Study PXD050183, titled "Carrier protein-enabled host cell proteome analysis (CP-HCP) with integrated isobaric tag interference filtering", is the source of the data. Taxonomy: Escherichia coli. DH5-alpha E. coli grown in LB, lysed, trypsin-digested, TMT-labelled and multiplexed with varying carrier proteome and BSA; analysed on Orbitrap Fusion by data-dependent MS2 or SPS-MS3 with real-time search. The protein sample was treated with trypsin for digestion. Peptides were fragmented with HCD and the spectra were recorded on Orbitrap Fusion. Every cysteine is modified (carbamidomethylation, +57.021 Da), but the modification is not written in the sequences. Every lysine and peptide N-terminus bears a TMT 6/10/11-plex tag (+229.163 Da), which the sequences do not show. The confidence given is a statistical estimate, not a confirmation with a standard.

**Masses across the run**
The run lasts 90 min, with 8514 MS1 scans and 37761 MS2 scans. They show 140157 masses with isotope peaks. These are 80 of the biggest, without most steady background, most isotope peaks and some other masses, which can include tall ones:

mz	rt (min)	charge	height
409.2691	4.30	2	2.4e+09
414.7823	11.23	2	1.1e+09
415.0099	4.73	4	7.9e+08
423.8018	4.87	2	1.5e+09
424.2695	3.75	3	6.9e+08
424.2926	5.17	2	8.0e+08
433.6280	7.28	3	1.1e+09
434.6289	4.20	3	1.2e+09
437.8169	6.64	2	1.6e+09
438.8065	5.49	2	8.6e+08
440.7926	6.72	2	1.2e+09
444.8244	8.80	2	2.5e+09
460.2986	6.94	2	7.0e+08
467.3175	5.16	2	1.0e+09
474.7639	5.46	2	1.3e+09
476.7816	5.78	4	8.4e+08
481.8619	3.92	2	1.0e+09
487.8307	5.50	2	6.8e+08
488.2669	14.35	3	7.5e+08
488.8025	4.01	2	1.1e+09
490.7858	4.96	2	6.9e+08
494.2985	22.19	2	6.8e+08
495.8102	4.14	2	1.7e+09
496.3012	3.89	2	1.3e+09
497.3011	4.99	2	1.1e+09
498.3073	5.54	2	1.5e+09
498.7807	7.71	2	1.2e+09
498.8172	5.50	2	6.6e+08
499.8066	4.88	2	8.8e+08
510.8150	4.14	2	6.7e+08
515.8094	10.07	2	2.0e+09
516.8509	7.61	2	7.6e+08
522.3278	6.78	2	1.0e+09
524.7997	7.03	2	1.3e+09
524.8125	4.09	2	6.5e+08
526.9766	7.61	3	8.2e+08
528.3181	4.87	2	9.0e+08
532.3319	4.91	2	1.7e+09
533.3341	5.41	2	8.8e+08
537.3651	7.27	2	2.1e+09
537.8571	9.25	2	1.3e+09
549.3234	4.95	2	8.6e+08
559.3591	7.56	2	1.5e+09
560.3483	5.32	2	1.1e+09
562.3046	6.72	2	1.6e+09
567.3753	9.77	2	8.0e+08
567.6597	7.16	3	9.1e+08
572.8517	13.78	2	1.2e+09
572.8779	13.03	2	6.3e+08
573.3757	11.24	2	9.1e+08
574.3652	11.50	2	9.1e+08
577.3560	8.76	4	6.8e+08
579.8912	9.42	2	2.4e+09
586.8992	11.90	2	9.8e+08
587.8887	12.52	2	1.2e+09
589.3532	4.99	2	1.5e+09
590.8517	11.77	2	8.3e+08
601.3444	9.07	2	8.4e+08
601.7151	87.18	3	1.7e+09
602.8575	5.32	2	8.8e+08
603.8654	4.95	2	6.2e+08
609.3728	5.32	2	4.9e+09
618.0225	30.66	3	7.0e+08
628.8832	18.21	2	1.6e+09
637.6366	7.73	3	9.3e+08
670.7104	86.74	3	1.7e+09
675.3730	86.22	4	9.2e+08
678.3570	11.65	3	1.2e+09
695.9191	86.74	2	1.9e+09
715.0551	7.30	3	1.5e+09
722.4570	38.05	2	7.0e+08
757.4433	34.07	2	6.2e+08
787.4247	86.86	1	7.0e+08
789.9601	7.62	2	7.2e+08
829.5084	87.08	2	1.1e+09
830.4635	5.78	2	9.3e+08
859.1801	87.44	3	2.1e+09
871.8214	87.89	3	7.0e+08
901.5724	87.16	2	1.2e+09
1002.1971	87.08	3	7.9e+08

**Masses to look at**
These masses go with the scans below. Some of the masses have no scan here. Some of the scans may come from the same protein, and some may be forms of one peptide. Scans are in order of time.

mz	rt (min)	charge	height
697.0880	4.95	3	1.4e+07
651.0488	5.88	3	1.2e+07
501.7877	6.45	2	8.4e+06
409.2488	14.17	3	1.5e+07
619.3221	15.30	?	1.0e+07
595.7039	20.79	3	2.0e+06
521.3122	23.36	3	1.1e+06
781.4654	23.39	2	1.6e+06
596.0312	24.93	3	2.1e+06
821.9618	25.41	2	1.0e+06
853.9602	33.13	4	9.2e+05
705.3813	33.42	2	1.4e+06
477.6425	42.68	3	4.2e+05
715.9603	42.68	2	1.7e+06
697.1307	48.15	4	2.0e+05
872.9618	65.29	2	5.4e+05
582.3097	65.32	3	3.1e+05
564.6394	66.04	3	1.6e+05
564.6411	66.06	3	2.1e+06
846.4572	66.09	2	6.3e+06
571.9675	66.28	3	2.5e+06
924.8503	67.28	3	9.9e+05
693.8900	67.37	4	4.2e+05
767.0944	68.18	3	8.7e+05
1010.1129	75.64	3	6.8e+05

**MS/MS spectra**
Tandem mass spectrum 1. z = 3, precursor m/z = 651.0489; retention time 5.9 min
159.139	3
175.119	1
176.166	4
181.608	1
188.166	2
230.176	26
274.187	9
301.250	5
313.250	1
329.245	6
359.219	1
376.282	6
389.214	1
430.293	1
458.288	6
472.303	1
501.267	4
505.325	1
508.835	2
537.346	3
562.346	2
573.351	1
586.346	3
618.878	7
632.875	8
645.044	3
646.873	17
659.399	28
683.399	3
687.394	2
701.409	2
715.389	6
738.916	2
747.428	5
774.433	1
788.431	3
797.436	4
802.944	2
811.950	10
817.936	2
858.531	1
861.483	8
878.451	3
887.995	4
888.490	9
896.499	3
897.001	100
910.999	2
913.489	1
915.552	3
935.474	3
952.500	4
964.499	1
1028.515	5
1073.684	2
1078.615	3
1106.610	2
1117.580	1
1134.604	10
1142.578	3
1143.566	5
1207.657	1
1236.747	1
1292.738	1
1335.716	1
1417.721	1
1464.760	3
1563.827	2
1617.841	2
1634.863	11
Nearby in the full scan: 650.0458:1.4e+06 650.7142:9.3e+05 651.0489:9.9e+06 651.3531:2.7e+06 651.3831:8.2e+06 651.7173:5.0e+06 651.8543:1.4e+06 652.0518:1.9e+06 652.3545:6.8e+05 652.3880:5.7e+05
Hits:
* VEQEYGKPGEK (prob. 0.99)
From: Isoleucine--tRNA ligase (ileS, P00956)
Ions assigned:
ion	m/z
y4	659.40
b7^2	646.87
y10^2	811.95
y7^2	618.88
b1	329.25
b4	715.39
b2	458.29
y1	376.28
y9^2	747.43
a1	301.25
b10^2	788.43
y6^2	537.35
y8^2	683.40
b5	878.45
prec-H2O^3	645.04
b6	935.47
b3	586.35
y5^2	508.84
a4	687.39
y3	562.35
y10-H2O^2	802.94
y9-NH3^2	738.92
y6	1073.68
b7	1292.74
a2	430.29
y7	1236.75
y2	505.33

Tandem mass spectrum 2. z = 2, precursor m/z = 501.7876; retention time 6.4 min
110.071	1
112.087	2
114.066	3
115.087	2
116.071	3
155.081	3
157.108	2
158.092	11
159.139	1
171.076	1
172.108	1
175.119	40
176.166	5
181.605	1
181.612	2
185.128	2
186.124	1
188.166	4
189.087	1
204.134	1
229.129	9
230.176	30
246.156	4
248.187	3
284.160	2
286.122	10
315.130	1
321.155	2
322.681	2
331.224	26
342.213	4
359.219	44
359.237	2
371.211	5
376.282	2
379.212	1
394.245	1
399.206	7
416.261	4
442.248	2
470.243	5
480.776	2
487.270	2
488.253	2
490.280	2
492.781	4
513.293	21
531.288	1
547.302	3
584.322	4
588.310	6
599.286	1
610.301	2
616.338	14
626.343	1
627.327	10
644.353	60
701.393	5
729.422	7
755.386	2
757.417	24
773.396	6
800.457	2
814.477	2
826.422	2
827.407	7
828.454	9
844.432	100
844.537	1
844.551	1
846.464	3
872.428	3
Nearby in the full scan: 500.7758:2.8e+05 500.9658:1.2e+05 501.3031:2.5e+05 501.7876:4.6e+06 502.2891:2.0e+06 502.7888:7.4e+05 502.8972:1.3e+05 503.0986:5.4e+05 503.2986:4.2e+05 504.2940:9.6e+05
Hits:
* EPGMLAR (prob. 0.99)
From: Isoleucine--tRNA ligase (ileS, P00956)
Ions assigned:
ion	m/z
y6	644.35
b1	359.22
y1	175.12
a1	331.22
b5	757.42
b3	513.29
y1-NH3	158.09
y6-NH3	627.33
int(PGM)	286.12
y2-NH3	229.13
b6	828.45
int(PGML)	399.21
int(PGMLA)	470.24
prec-H2O^2	492.78
y2	246.16
y3-NH3	342.21
y5	547.30
int(PG)	155.08
a6	800.46
imm R-NH3	112.09
y4	490.28
y6^2	322.68
int(LA)	185.13
y3	359.24
y1-H2O	157.11

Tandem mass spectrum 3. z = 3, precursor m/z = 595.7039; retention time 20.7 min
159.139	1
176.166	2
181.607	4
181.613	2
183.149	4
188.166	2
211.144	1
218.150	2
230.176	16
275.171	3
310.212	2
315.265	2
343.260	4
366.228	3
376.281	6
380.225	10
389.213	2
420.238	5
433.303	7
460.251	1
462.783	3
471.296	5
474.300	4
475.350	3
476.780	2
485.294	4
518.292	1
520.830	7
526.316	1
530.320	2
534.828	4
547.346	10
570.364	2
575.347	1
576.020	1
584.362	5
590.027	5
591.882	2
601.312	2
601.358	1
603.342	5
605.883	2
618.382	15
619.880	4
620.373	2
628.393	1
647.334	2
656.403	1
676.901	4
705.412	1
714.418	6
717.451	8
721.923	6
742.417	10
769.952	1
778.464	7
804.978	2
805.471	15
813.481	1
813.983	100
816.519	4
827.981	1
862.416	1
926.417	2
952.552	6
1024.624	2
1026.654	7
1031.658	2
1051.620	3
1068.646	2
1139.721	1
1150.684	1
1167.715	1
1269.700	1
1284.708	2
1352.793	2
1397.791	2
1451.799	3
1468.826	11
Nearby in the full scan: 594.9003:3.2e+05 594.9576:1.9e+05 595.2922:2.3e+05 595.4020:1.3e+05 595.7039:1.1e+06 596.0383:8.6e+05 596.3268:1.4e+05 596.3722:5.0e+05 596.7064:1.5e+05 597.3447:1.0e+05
Hits:
* LMERPIVVANGK (prob. 0.99)
From: Uncharacterized protein YfgD (yfgD, P76569)
Ions assigned:
ion	m/z
y4	618.38
b4^2	380.23
b4-NH3	742.42
y3	547.35
y5	717.45
y2	433.30
y8	1026.65
y1	376.28
y11^2	721.92
b6-NH3	952.55
b3	603.34
b5-NH3^2	420.24
b8^2	584.36
prec-NH3^3	590.03
b7^2	534.83
b9^2	619.88
y6	816.52
b6^2	485.29
b1	343.26
b2	474.30
b10^2	676.90
b7-NH3	1051.62
y9^2	591.88
a1	315.27
y3-NH3	530.32
b6-NH3^2	476.78
b7	1068.65
b10	1352.79
int(PIV)	310.21
y4-NH3	601.36
a8	1139.72
b8	1167.72
y10^2	656.40
a3	575.35
b7-NH3^2	526.32
b11^2	705.41
b8-NH3	1150.68

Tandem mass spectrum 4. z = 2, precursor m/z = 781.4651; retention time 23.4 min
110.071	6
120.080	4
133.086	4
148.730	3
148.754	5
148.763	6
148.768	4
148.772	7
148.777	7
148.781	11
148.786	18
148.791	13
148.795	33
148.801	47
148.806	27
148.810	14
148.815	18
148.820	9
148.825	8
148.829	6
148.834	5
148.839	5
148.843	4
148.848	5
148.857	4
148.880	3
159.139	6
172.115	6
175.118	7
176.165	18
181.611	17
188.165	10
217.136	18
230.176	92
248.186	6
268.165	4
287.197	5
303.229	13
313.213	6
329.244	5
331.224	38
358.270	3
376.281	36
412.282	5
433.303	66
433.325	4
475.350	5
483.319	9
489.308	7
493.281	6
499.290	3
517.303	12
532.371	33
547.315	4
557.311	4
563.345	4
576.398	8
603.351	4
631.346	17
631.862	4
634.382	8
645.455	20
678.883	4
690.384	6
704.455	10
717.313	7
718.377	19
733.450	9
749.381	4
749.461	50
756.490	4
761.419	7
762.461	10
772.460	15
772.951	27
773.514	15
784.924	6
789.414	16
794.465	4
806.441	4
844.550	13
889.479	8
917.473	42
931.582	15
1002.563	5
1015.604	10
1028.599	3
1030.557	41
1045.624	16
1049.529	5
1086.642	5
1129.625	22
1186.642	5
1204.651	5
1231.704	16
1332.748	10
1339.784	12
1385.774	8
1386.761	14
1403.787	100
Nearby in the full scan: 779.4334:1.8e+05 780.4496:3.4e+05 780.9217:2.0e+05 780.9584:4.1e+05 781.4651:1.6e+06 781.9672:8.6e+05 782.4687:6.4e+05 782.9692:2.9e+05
Hits:
* TWNSAQLVGK (prob. 0.99)
From: Uncharacterized protein YtfJ (ytfJ, P39187)
Ions assigned:
ion	m/z
y2	433.30
b6	917.47
b7	1030.56
b1	331.22
y1	376.28
y3	532.37
prec-NH3^2	772.95
b8	1129.63
y4	645.46
b4	718.38
b3	631.35
y8	1045.62
b5	789.41
y9	1231.70
y7	931.58
y5	773.51
prec-H2O^2	772.46
y6	844.55
a1	303.23
b2	517.30
a6	889.48
a2	489.31
a5	761.42
a4	690.38
a7	1002.56
b9	1186.64
a3	603.35
y5-NH3	756.49
y8-NH3	1028.60
b2-H2O	499.29
y1-H2O	358.27

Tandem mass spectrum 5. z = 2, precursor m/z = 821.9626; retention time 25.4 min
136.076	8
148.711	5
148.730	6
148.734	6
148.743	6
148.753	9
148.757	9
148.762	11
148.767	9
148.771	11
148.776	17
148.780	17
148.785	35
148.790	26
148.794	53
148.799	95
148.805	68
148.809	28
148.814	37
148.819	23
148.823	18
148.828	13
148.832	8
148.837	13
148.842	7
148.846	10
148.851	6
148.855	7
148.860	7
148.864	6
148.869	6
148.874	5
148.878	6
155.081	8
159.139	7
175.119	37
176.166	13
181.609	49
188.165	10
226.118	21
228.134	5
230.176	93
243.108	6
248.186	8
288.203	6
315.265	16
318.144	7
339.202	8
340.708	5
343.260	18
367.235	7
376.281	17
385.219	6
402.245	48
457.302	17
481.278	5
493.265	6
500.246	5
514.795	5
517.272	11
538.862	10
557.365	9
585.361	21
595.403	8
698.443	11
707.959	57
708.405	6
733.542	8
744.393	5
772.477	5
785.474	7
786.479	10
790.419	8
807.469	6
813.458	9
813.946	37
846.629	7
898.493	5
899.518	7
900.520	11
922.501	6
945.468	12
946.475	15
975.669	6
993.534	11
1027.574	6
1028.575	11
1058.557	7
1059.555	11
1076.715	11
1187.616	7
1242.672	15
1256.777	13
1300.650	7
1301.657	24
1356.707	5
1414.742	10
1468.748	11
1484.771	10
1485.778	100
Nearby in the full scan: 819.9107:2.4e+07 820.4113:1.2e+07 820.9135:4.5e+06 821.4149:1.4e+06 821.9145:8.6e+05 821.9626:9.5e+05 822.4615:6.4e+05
Hits:
* LNQLSNQVDNLR (prob. 0.99)
From: Protein HemX (hemX, P09127)
Ions assigned:
ion	m/z
y3	402.25
y1	175.12
b3	585.36
b1	343.26
b2	457.30
a1	315.27
y8	945.47
b4	698.44
y4	517.27
a3	557.37
prec-NH3^2	813.46
y11	1300.65
b6	899.52
b5	785.47
y9	1058.56
y2	288.20
b7	1027.57
y3-NH3	385.22
y6	744.39
y4-NH3	500.25

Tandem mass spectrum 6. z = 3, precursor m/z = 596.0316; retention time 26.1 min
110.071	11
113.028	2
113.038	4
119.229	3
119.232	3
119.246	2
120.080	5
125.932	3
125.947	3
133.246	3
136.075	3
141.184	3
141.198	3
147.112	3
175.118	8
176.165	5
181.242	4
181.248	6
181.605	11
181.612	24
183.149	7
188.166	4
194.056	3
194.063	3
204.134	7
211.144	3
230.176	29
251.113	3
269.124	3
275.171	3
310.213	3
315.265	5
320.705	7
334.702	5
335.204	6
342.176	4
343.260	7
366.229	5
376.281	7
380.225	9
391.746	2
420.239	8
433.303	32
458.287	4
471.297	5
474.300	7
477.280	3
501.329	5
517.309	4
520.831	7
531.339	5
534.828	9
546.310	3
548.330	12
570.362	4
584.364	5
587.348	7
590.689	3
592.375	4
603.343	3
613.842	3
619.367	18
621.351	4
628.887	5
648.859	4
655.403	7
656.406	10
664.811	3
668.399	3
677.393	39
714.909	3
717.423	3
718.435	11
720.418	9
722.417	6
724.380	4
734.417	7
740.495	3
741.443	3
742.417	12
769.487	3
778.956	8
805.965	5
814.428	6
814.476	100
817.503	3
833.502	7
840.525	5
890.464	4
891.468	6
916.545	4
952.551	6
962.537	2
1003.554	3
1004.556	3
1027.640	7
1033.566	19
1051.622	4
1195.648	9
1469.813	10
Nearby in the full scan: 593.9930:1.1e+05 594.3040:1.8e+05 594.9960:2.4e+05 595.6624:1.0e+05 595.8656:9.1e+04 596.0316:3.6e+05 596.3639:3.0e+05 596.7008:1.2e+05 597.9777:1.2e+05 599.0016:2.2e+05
Compared with scan 3, this peptide measures about 0.98 Da heavier. The peaks in common include scan 3's b1, b2, b3, b4^2, b7^2, b8^2, y1 and y2. Shifted by that mass, divided by the ion's charge: that scan's b10^2 to 677.39, y3 to 548.33, y4 to 619.37, y5 to 718.44, y6 to 817.50.
Hits:
* LMERPIVVAN[Deamidated]GK (prob. 0.99)
From: Uncharacterized protein YfgD (yfgD, P76569)
Ions assigned:
ion	m/z
b10^2	677.39
y2	433.30
y4	619.37
y3	548.33
b4-NH3	742.42
y5	718.44
b7^2	534.83
b4^2	380.23
b5-NH3^2	420.24
y8	1027.64
y1	376.28
b1	343.26
b2	474.30
b6-NH3	952.55
y11^2	722.42
a1	315.27
b8^2	584.36
b7-NH3	1051.62
y9^2	592.38
b4-H2O	741.44
b10-H2O^2	668.40
b3	603.34
y6	817.50
int(PIV)	310.21

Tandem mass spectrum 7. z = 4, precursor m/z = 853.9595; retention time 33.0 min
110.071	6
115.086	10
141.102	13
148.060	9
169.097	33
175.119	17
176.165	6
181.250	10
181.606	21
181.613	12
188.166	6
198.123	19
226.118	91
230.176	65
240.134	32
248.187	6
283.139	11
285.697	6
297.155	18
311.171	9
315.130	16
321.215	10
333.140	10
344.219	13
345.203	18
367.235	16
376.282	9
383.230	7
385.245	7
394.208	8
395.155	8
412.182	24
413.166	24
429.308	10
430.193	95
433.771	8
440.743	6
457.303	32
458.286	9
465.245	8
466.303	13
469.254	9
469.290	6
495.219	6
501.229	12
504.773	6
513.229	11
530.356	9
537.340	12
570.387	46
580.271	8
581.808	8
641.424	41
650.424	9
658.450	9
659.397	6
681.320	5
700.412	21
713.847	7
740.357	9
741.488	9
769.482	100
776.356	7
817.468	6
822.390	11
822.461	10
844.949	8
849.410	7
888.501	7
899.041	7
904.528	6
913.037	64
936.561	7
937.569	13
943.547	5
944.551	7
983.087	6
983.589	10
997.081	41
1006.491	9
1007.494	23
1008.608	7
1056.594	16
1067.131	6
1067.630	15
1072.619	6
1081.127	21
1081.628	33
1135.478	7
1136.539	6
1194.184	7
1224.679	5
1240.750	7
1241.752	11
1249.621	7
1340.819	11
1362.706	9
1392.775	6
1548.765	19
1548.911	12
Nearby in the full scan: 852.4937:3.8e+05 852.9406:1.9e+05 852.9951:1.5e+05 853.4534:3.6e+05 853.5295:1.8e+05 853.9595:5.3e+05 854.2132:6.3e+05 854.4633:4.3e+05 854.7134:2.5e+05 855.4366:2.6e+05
Hits:
* NLLAQPAAGTTEAKPAPAPQADTPAAAPQGE (prob. 0.99)
From: Protein HemX (hemX, P09127)
Ions assigned:
ion	m/z
b5	769.48
y4	430.19
b14^2	913.04
b3	570.39
b16^2	997.08
b4	641.42
b18^2 iso1	1081.63
b2	457.30
int(PAA)	240.13
y4-NH3	413.17
y4-H2O	412.18
b18^2	1081.13
int(AQP)	297.16
y3-H2O	315.13
b1	344.22
b7	937.57
y5	501.23
int(PQADT)	513.23
int(PQG)	283.14
y3	333.14
a2	429.31
y1	148.06
a5	741.49
int(PAAA)	311.17
y8	740.36
int(PAPQ)	394.21
int(PAPQAD)	580.27
int(PAPQA)	465.25
b8	1008.61
int(TEAK)	659.40
b14-NH3^2	904.53
b18-NH3^2	1072.62

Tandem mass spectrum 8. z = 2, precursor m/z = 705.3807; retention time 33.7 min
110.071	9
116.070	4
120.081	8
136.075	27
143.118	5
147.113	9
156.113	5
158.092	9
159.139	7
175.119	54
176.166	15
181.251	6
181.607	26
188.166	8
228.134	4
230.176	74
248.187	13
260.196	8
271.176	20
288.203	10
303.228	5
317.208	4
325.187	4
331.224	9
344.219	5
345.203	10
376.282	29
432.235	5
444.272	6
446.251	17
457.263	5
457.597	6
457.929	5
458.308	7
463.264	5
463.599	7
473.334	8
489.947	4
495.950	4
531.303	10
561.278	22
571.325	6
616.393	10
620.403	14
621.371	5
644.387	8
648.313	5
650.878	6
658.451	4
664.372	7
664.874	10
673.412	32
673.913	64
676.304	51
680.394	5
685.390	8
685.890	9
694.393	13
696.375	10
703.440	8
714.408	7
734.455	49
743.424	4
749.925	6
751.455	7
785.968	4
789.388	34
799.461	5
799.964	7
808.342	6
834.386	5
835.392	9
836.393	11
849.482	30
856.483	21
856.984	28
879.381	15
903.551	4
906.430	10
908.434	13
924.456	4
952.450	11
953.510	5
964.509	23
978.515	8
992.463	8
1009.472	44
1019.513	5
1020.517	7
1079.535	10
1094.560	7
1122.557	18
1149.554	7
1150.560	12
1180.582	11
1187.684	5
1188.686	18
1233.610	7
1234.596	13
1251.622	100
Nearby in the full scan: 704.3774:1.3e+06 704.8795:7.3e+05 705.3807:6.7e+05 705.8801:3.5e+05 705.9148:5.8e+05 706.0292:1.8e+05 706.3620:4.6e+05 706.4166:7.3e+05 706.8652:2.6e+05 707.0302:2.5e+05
Hits:
* TDDDLYGIIR (prob. 0.99)
From: Isoleucine--tRNA ligase (ileS, P00956)
Ions assigned:
ion	m/z
y1	175.12
b4	676.30
y6	734.46
b7	1009.47
b5	789.39
y7	849.48
imm Y	136.08
y8	964.51
b3	561.28
y2-NH3	271.18
b8	1122.56
b2	446.25
b6	952.45
prec-H2O^2	696.38
y9	1079.54
y2	288.20
b1	331.22
y1-NH3	158.09
a8	1094.56
y4	458.31
a1	303.23
y5	621.37
a6	924.46

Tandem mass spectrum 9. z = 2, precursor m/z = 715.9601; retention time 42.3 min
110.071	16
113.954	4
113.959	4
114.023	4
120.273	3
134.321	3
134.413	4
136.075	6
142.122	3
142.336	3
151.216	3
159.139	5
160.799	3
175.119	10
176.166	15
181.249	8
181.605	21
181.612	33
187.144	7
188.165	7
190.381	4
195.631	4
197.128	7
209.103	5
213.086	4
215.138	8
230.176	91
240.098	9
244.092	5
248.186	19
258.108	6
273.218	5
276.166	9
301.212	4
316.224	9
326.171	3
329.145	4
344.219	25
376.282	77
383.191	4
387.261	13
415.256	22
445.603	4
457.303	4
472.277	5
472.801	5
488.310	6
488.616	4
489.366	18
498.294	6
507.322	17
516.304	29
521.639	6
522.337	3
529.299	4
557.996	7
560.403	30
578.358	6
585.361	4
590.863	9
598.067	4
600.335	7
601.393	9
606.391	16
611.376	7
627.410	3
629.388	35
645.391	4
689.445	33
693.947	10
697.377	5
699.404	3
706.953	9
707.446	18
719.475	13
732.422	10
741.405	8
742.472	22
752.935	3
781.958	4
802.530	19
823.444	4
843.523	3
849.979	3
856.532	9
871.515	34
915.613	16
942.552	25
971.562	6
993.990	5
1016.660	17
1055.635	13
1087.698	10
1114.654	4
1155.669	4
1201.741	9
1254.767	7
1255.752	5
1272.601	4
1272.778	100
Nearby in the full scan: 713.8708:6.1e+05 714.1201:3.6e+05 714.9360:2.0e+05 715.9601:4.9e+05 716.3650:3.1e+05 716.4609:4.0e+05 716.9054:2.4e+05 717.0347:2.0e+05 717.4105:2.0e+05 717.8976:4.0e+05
Hits:
* NATLIEAIK (prob. 0.99)
From: Uncharacterized protein YtfJ (ytfJ, P39187)
Ions assigned:
ion	m/z
y1	376.28
b4	629.39
b6	871.52
y4	689.45
y3	560.40
b3	516.30
b1	344.22
b7	942.55
b5	742.47
b2	415.26
y5	802.53
y2	489.37
prec-NH3^2	707.45
y7	1016.66
y6	915.61
a2	387.26
b8	1055.64
y8	1087.70
a1	316.22
prec-H2O^2	706.95
a4	601.39
b4-H2O	611.38
b3-H2O	498.29
a3	488.31
a6	843.52

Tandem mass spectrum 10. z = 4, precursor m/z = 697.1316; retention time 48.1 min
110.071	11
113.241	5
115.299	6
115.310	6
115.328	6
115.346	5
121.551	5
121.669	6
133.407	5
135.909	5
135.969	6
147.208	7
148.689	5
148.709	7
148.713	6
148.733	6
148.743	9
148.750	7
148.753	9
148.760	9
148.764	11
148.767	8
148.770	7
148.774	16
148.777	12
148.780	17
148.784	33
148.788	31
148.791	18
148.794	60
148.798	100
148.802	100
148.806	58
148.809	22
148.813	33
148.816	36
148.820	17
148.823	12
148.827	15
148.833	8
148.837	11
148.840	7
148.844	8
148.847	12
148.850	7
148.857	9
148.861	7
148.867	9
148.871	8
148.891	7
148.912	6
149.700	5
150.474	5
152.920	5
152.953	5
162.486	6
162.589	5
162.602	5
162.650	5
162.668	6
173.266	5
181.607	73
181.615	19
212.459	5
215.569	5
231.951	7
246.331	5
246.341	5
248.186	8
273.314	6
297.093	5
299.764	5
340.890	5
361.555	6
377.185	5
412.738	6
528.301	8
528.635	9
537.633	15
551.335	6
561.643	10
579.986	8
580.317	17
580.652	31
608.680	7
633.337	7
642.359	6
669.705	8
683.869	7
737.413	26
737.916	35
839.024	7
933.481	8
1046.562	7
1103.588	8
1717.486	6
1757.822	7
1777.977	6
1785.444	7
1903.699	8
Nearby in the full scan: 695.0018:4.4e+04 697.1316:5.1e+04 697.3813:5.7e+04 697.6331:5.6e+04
Hits: no confident match

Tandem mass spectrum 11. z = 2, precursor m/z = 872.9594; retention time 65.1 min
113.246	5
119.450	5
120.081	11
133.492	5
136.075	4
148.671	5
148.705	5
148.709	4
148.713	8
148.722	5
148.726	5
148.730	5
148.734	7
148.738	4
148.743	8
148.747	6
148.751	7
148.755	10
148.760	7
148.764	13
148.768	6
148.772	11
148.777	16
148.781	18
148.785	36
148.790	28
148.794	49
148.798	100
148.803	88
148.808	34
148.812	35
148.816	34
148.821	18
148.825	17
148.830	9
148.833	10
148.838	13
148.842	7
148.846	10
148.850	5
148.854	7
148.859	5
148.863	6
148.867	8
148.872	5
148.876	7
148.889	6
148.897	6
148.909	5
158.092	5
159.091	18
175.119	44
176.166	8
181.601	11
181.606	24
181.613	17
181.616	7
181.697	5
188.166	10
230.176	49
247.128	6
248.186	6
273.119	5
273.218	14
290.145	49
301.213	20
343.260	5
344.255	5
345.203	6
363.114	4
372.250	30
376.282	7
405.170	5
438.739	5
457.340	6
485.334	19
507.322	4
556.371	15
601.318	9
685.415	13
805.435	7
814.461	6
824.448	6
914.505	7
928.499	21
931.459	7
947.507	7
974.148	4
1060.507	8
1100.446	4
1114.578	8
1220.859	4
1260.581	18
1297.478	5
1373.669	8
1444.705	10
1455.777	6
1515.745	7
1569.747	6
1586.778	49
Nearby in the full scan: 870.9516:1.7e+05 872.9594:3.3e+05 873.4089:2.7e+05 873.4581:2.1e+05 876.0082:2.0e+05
Hits:
* AAIAEENWLLDDR (prob. 0.99)
From: Esterase YjfP (yjfP, P39298)
Ions assigned:
ion	m/z
y2	290.15
y1	175.12
b2	372.25
b7	928.50
b1	301.21
b3	485.33
imm W	159.09
y10	1260.58
b4	556.37
b5	685.42
y12	1444.71
y8	1060.51
y11	1373.67
b8	1114.58
y7	931.46
a3	457.34
b6	814.46
b11	1455.78
y1-NH3	158.09
y2-NH3	273.12
a2	344.26
y3	405.17

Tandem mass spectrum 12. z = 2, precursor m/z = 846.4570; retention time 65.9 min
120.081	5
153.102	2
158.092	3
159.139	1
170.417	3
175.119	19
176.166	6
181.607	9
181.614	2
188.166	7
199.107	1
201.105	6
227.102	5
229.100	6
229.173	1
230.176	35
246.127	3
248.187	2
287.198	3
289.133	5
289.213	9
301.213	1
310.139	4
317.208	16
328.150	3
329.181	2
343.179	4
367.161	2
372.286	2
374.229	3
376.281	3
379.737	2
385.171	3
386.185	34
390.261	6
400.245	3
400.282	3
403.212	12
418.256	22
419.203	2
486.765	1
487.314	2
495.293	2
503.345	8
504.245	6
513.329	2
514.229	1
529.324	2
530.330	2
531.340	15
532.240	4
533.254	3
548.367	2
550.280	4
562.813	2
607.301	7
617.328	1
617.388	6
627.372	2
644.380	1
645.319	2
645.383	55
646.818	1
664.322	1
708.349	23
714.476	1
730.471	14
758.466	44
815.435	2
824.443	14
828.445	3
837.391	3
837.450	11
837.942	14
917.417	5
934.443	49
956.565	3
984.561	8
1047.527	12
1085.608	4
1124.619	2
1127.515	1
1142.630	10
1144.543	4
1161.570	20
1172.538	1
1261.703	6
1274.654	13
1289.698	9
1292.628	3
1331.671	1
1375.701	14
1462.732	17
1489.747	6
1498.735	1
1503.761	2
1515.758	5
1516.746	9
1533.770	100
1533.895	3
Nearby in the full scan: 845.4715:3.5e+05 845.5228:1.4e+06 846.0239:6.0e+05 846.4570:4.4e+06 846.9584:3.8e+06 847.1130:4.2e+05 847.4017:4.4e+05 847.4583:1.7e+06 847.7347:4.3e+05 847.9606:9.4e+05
Hits:
* STLNLPETGFPMR (prob. 0.99)
From: Isoleucine--tRNA ligase (ileS, P00956)
Ions assigned:
ion	m/z
b4	645.38
y8	934.44
b5	758.47
y3-NH3	386.19
y6	708.35
b2	418.26
y10	1161.57
y1	175.12
b3	531.34
y12	1375.70
prec-NH3^2	837.94
y11	1274.65
y9	1047.53
y3	403.21
prec-H2O^2	837.45
b9	1142.63
b10	1289.70
b7	984.56
a3	503.35
y5	607.30
a10	1261.70
int(PM-CO)	201.11
int(PM)	229.10
imm F	120.08
int(PE)	227.10
y8-NH3	917.42
y2-NH3	289.13
y10-NH3	1144.54
int(PET-H2O)	310.14
b8	1085.61
int(PETGF)	532.24
y4	550.28
b2-H2O	400.25
a7	956.57
y1-NH3	158.09
int(PETG)	385.17
int(PET)	328.15
y4-NH3	533.25
y7	837.39
b9-H2O	1124.62
b3-H2O	513.33
b4-H2O	627.37
int(TLN)	329.18
y7^2	419.20
int(PE-CO)	199.11

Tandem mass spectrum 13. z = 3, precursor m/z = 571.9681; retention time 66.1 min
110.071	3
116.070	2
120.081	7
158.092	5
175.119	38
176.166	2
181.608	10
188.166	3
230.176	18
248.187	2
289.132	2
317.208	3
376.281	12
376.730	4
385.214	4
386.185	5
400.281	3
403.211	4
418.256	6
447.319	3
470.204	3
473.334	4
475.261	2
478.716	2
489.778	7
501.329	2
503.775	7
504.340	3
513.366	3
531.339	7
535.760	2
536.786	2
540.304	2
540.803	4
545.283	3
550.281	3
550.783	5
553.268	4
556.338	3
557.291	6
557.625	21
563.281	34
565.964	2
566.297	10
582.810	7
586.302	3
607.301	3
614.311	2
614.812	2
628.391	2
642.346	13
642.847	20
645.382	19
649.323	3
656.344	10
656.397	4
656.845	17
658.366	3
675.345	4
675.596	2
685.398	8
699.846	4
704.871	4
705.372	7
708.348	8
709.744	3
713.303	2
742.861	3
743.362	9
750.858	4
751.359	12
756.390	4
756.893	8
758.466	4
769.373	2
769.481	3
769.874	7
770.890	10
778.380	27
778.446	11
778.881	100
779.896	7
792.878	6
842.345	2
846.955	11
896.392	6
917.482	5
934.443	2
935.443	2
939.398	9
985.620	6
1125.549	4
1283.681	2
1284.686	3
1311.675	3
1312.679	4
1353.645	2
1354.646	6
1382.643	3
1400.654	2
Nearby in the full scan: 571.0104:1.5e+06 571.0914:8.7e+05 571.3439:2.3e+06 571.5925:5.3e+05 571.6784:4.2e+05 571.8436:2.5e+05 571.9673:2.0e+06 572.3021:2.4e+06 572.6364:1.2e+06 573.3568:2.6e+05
Relative to scan 12, this peptide measures about 21.98 Da heavier. Shared peaks include scan 12's b3, b4, b5, y1, y3, y4, y5 and y6. Moved by the same mass: that scan's b10 to 1311.68.
Hits:
* STLNLPETGFPMR, carrying a sodium ion in place of a proton (+21.982 Da) at an undetermined site (prob. 0.90)
From: Isoleucine--tRNA ligase (ileS, P00956)
Ions assigned:
ion	m/z
y1	175.12
b4	645.38
prec-NH3^3	566.30
y8-NH3	939.40
y6	708.35
b3	531.34
imm F	120.08
b2	418.26
y3-NH3	386.19
y1-NH3	158.09
y3	403.21
b5	758.47
b10 iso1	1312.68
y4	550.28
y5	607.30
a10 iso1	1284.69
b1	317.21
b10	1311.68
y8-NH3^2	470.20
y8^2	478.72
y7-NH3	842.35
a10	1283.68
prec-H2O^3	565.96
y2-NH3	289.13

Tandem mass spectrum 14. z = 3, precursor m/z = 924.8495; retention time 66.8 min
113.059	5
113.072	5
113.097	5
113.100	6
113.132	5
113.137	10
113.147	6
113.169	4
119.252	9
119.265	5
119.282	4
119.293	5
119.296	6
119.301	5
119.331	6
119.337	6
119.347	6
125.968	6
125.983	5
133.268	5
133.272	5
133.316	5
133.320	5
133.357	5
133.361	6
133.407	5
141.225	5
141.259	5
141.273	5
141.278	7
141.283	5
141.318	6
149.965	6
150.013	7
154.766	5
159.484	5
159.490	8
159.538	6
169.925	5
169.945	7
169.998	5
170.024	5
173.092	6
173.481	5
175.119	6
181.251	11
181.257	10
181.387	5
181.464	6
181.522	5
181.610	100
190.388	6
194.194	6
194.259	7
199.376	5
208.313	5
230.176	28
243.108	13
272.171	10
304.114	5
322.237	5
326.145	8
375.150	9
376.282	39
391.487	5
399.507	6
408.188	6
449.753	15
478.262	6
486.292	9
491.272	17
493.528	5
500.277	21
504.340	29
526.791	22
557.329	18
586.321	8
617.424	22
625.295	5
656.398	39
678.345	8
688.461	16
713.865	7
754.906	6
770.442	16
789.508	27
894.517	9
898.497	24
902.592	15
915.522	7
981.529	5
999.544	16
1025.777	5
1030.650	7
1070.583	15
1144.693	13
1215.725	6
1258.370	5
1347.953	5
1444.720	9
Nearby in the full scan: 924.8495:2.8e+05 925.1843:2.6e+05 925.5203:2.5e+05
Hits:
* QQAVNQTATSDALANQLTALQK (prob. 0.99)
From: Protein HemX (hemX, P09127)
Ions assigned:
ion	m/z
b4	656.40
y1	376.28
y2	504.34
y5	789.51
b6	898.50
y3	617.42
b3	557.33
y4	688.46
b5	770.44
b7	999.54
y6	902.59
b8	1070.58
y8	1144.69
b2	486.29
b12	1444.72
int(ATSD)	375.15
y7	1030.65
y9	1215.73
b7-H2O	981.53
int(TSD)	304.11

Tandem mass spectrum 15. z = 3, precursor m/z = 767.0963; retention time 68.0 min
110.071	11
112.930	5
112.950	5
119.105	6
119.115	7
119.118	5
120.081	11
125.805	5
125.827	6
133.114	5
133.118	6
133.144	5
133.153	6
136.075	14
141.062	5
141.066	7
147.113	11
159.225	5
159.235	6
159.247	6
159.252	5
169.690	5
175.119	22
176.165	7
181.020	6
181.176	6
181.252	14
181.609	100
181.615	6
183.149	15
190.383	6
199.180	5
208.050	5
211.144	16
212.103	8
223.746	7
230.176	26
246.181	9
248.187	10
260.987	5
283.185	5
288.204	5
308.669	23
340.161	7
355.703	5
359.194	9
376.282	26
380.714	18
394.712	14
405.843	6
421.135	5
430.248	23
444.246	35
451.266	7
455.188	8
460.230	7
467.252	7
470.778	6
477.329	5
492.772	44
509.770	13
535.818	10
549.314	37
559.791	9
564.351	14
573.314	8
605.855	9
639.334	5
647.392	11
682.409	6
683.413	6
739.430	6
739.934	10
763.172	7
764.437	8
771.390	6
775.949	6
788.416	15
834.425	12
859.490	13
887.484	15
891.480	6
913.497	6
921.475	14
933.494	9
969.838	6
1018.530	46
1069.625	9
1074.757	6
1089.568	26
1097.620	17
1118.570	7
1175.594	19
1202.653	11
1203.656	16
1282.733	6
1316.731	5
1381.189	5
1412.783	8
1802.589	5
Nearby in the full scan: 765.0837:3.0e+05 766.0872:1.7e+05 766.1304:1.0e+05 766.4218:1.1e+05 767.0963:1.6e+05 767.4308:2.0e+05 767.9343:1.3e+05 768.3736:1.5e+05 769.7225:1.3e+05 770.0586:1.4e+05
Hits:
* RDDTAVPLLAPNQDIYLR (prob. 0.99)
From: Protein HemX (hemX, P09127)
Ions assigned:
ion	m/z
y8	1018.53
b7^2	492.77
b8^2	549.31
b6^2	444.25
y9	1089.57
b3^2	308.67
y1	175.12
b8	1097.62
y10 iso1	1203.66
b5	788.42
b6	887.48
b5^2	394.71
y7	921.48
y4	564.35
imm Y	136.08
y8^2	509.77
a6	859.49
y10	1202.65
b4^2	359.19
a8	1069.63
b9^2	605.86
y12	1412.78
int(PNQD)	455.19
y3	451.27
int(PNQ)	340.16
b5-NH3	771.39
y16-NH3^2	891.48
y2	288.20

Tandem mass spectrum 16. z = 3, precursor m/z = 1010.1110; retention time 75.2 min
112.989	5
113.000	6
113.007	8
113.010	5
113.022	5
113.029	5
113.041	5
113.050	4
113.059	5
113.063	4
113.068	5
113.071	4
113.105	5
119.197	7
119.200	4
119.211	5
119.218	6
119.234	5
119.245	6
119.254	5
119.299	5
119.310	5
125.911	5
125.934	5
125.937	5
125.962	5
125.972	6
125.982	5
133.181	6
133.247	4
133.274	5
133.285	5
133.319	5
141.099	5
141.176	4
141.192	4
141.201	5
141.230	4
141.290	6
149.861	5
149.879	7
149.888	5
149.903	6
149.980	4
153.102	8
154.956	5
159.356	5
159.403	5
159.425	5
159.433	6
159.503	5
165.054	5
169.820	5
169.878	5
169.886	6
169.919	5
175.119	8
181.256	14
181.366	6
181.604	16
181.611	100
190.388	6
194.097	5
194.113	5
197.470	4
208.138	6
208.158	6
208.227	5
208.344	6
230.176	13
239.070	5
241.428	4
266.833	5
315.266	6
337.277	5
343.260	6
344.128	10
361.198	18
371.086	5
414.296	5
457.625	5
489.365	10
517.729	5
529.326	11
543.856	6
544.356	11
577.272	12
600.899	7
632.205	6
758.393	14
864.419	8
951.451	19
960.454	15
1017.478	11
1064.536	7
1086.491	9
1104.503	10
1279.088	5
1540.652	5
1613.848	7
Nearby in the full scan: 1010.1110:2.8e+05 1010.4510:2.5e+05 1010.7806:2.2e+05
Hits:
* LADNDSDGSPMDSDGEELSSSISEWR (prob. 0.99)
From: Protein HemX (hemX, P09127)
Ions assigned:
ion	m/z
y8	951.45
y2	361.20
b7	960.45
b5	758.39
y4	577.27
b3	529.33
b8	1017.48
int(PMD)	344.13
b9	1104.50
b9-H2O	1086.49
y1	175.12
y7	864.42
y9	1064.54
a1	315.27
b1	343.26
b2	414.30

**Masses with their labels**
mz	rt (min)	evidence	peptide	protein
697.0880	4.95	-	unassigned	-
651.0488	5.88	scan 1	VEQEYGKPGEK	ileS
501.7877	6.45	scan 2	EPGMLAR	ileS
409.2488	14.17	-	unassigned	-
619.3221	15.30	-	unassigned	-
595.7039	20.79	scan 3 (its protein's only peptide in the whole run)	LMERPIVVANGK	yfgD (rests on one peptide)
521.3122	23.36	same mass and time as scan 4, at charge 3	TWNSAQLVGK	ytfJ
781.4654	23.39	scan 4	TWNSAQLVGK	ytfJ
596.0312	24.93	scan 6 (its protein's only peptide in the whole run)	LMERPIVVAN[Deamidated]GK	yfgD (rests on one peptide)
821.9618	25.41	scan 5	LNQLSNQVDNLR	hemX
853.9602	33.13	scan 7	NLLAQPAAGTTEAKPAPAPQADTPAAAPQGE	hemX
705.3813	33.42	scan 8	TDDDLYGIIR	ileS
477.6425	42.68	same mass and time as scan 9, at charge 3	NATLIEAIK	ytfJ
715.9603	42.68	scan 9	NATLIEAIK	ytfJ
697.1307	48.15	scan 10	unassigned	-
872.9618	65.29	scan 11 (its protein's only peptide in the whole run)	AAIAEENWLLDDR	yjfP (rests on one peptide)
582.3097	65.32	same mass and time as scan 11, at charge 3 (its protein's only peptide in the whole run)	AAIAEENWLLDDR	yjfP (rests on one peptide)
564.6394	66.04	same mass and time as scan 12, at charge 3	STLNLPETGFPMR	ileS
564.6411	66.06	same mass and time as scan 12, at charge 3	STLNLPETGFPMR	ileS
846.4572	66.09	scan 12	STLNLPETGFPMR	ileS
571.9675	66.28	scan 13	STLNLPETGFPMR plus a sodium ion in place of a proton (+21.982 Da), site not determined	ileS
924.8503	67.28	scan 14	QQAVNQTATSDALANQLTALQK	hemX
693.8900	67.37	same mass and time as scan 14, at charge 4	QQAVNQTATSDALANQLTALQK	hemX
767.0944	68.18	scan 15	RDDTAVPLLAPNQDIYLR	hemX
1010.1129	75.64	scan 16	LADNDSDGSPMDSDGEELSSSISEWR	hemX

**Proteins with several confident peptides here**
- Scans 1, 2, 8, 12 and 13: 4 peptides of Isoleucine--tRNA ligase (ileS, P00956). These scans cover residues 6-18, 25-31, 33-42 and 106-116 of its 938 residues.
- Scans 4 and 9: 2 peptides of Uncharacterized protein YtfJ (ytfJ, P39187). These scans cover residues 51-60 and 77-85 of its 184 residues.
- Scans 5, 7, 14, 15 and 16: 5 peptides of Protein HemX (hemX, P09127). These scans cover residues 60-81, 206-243, 263-280 and 363-393 of its 393 residues.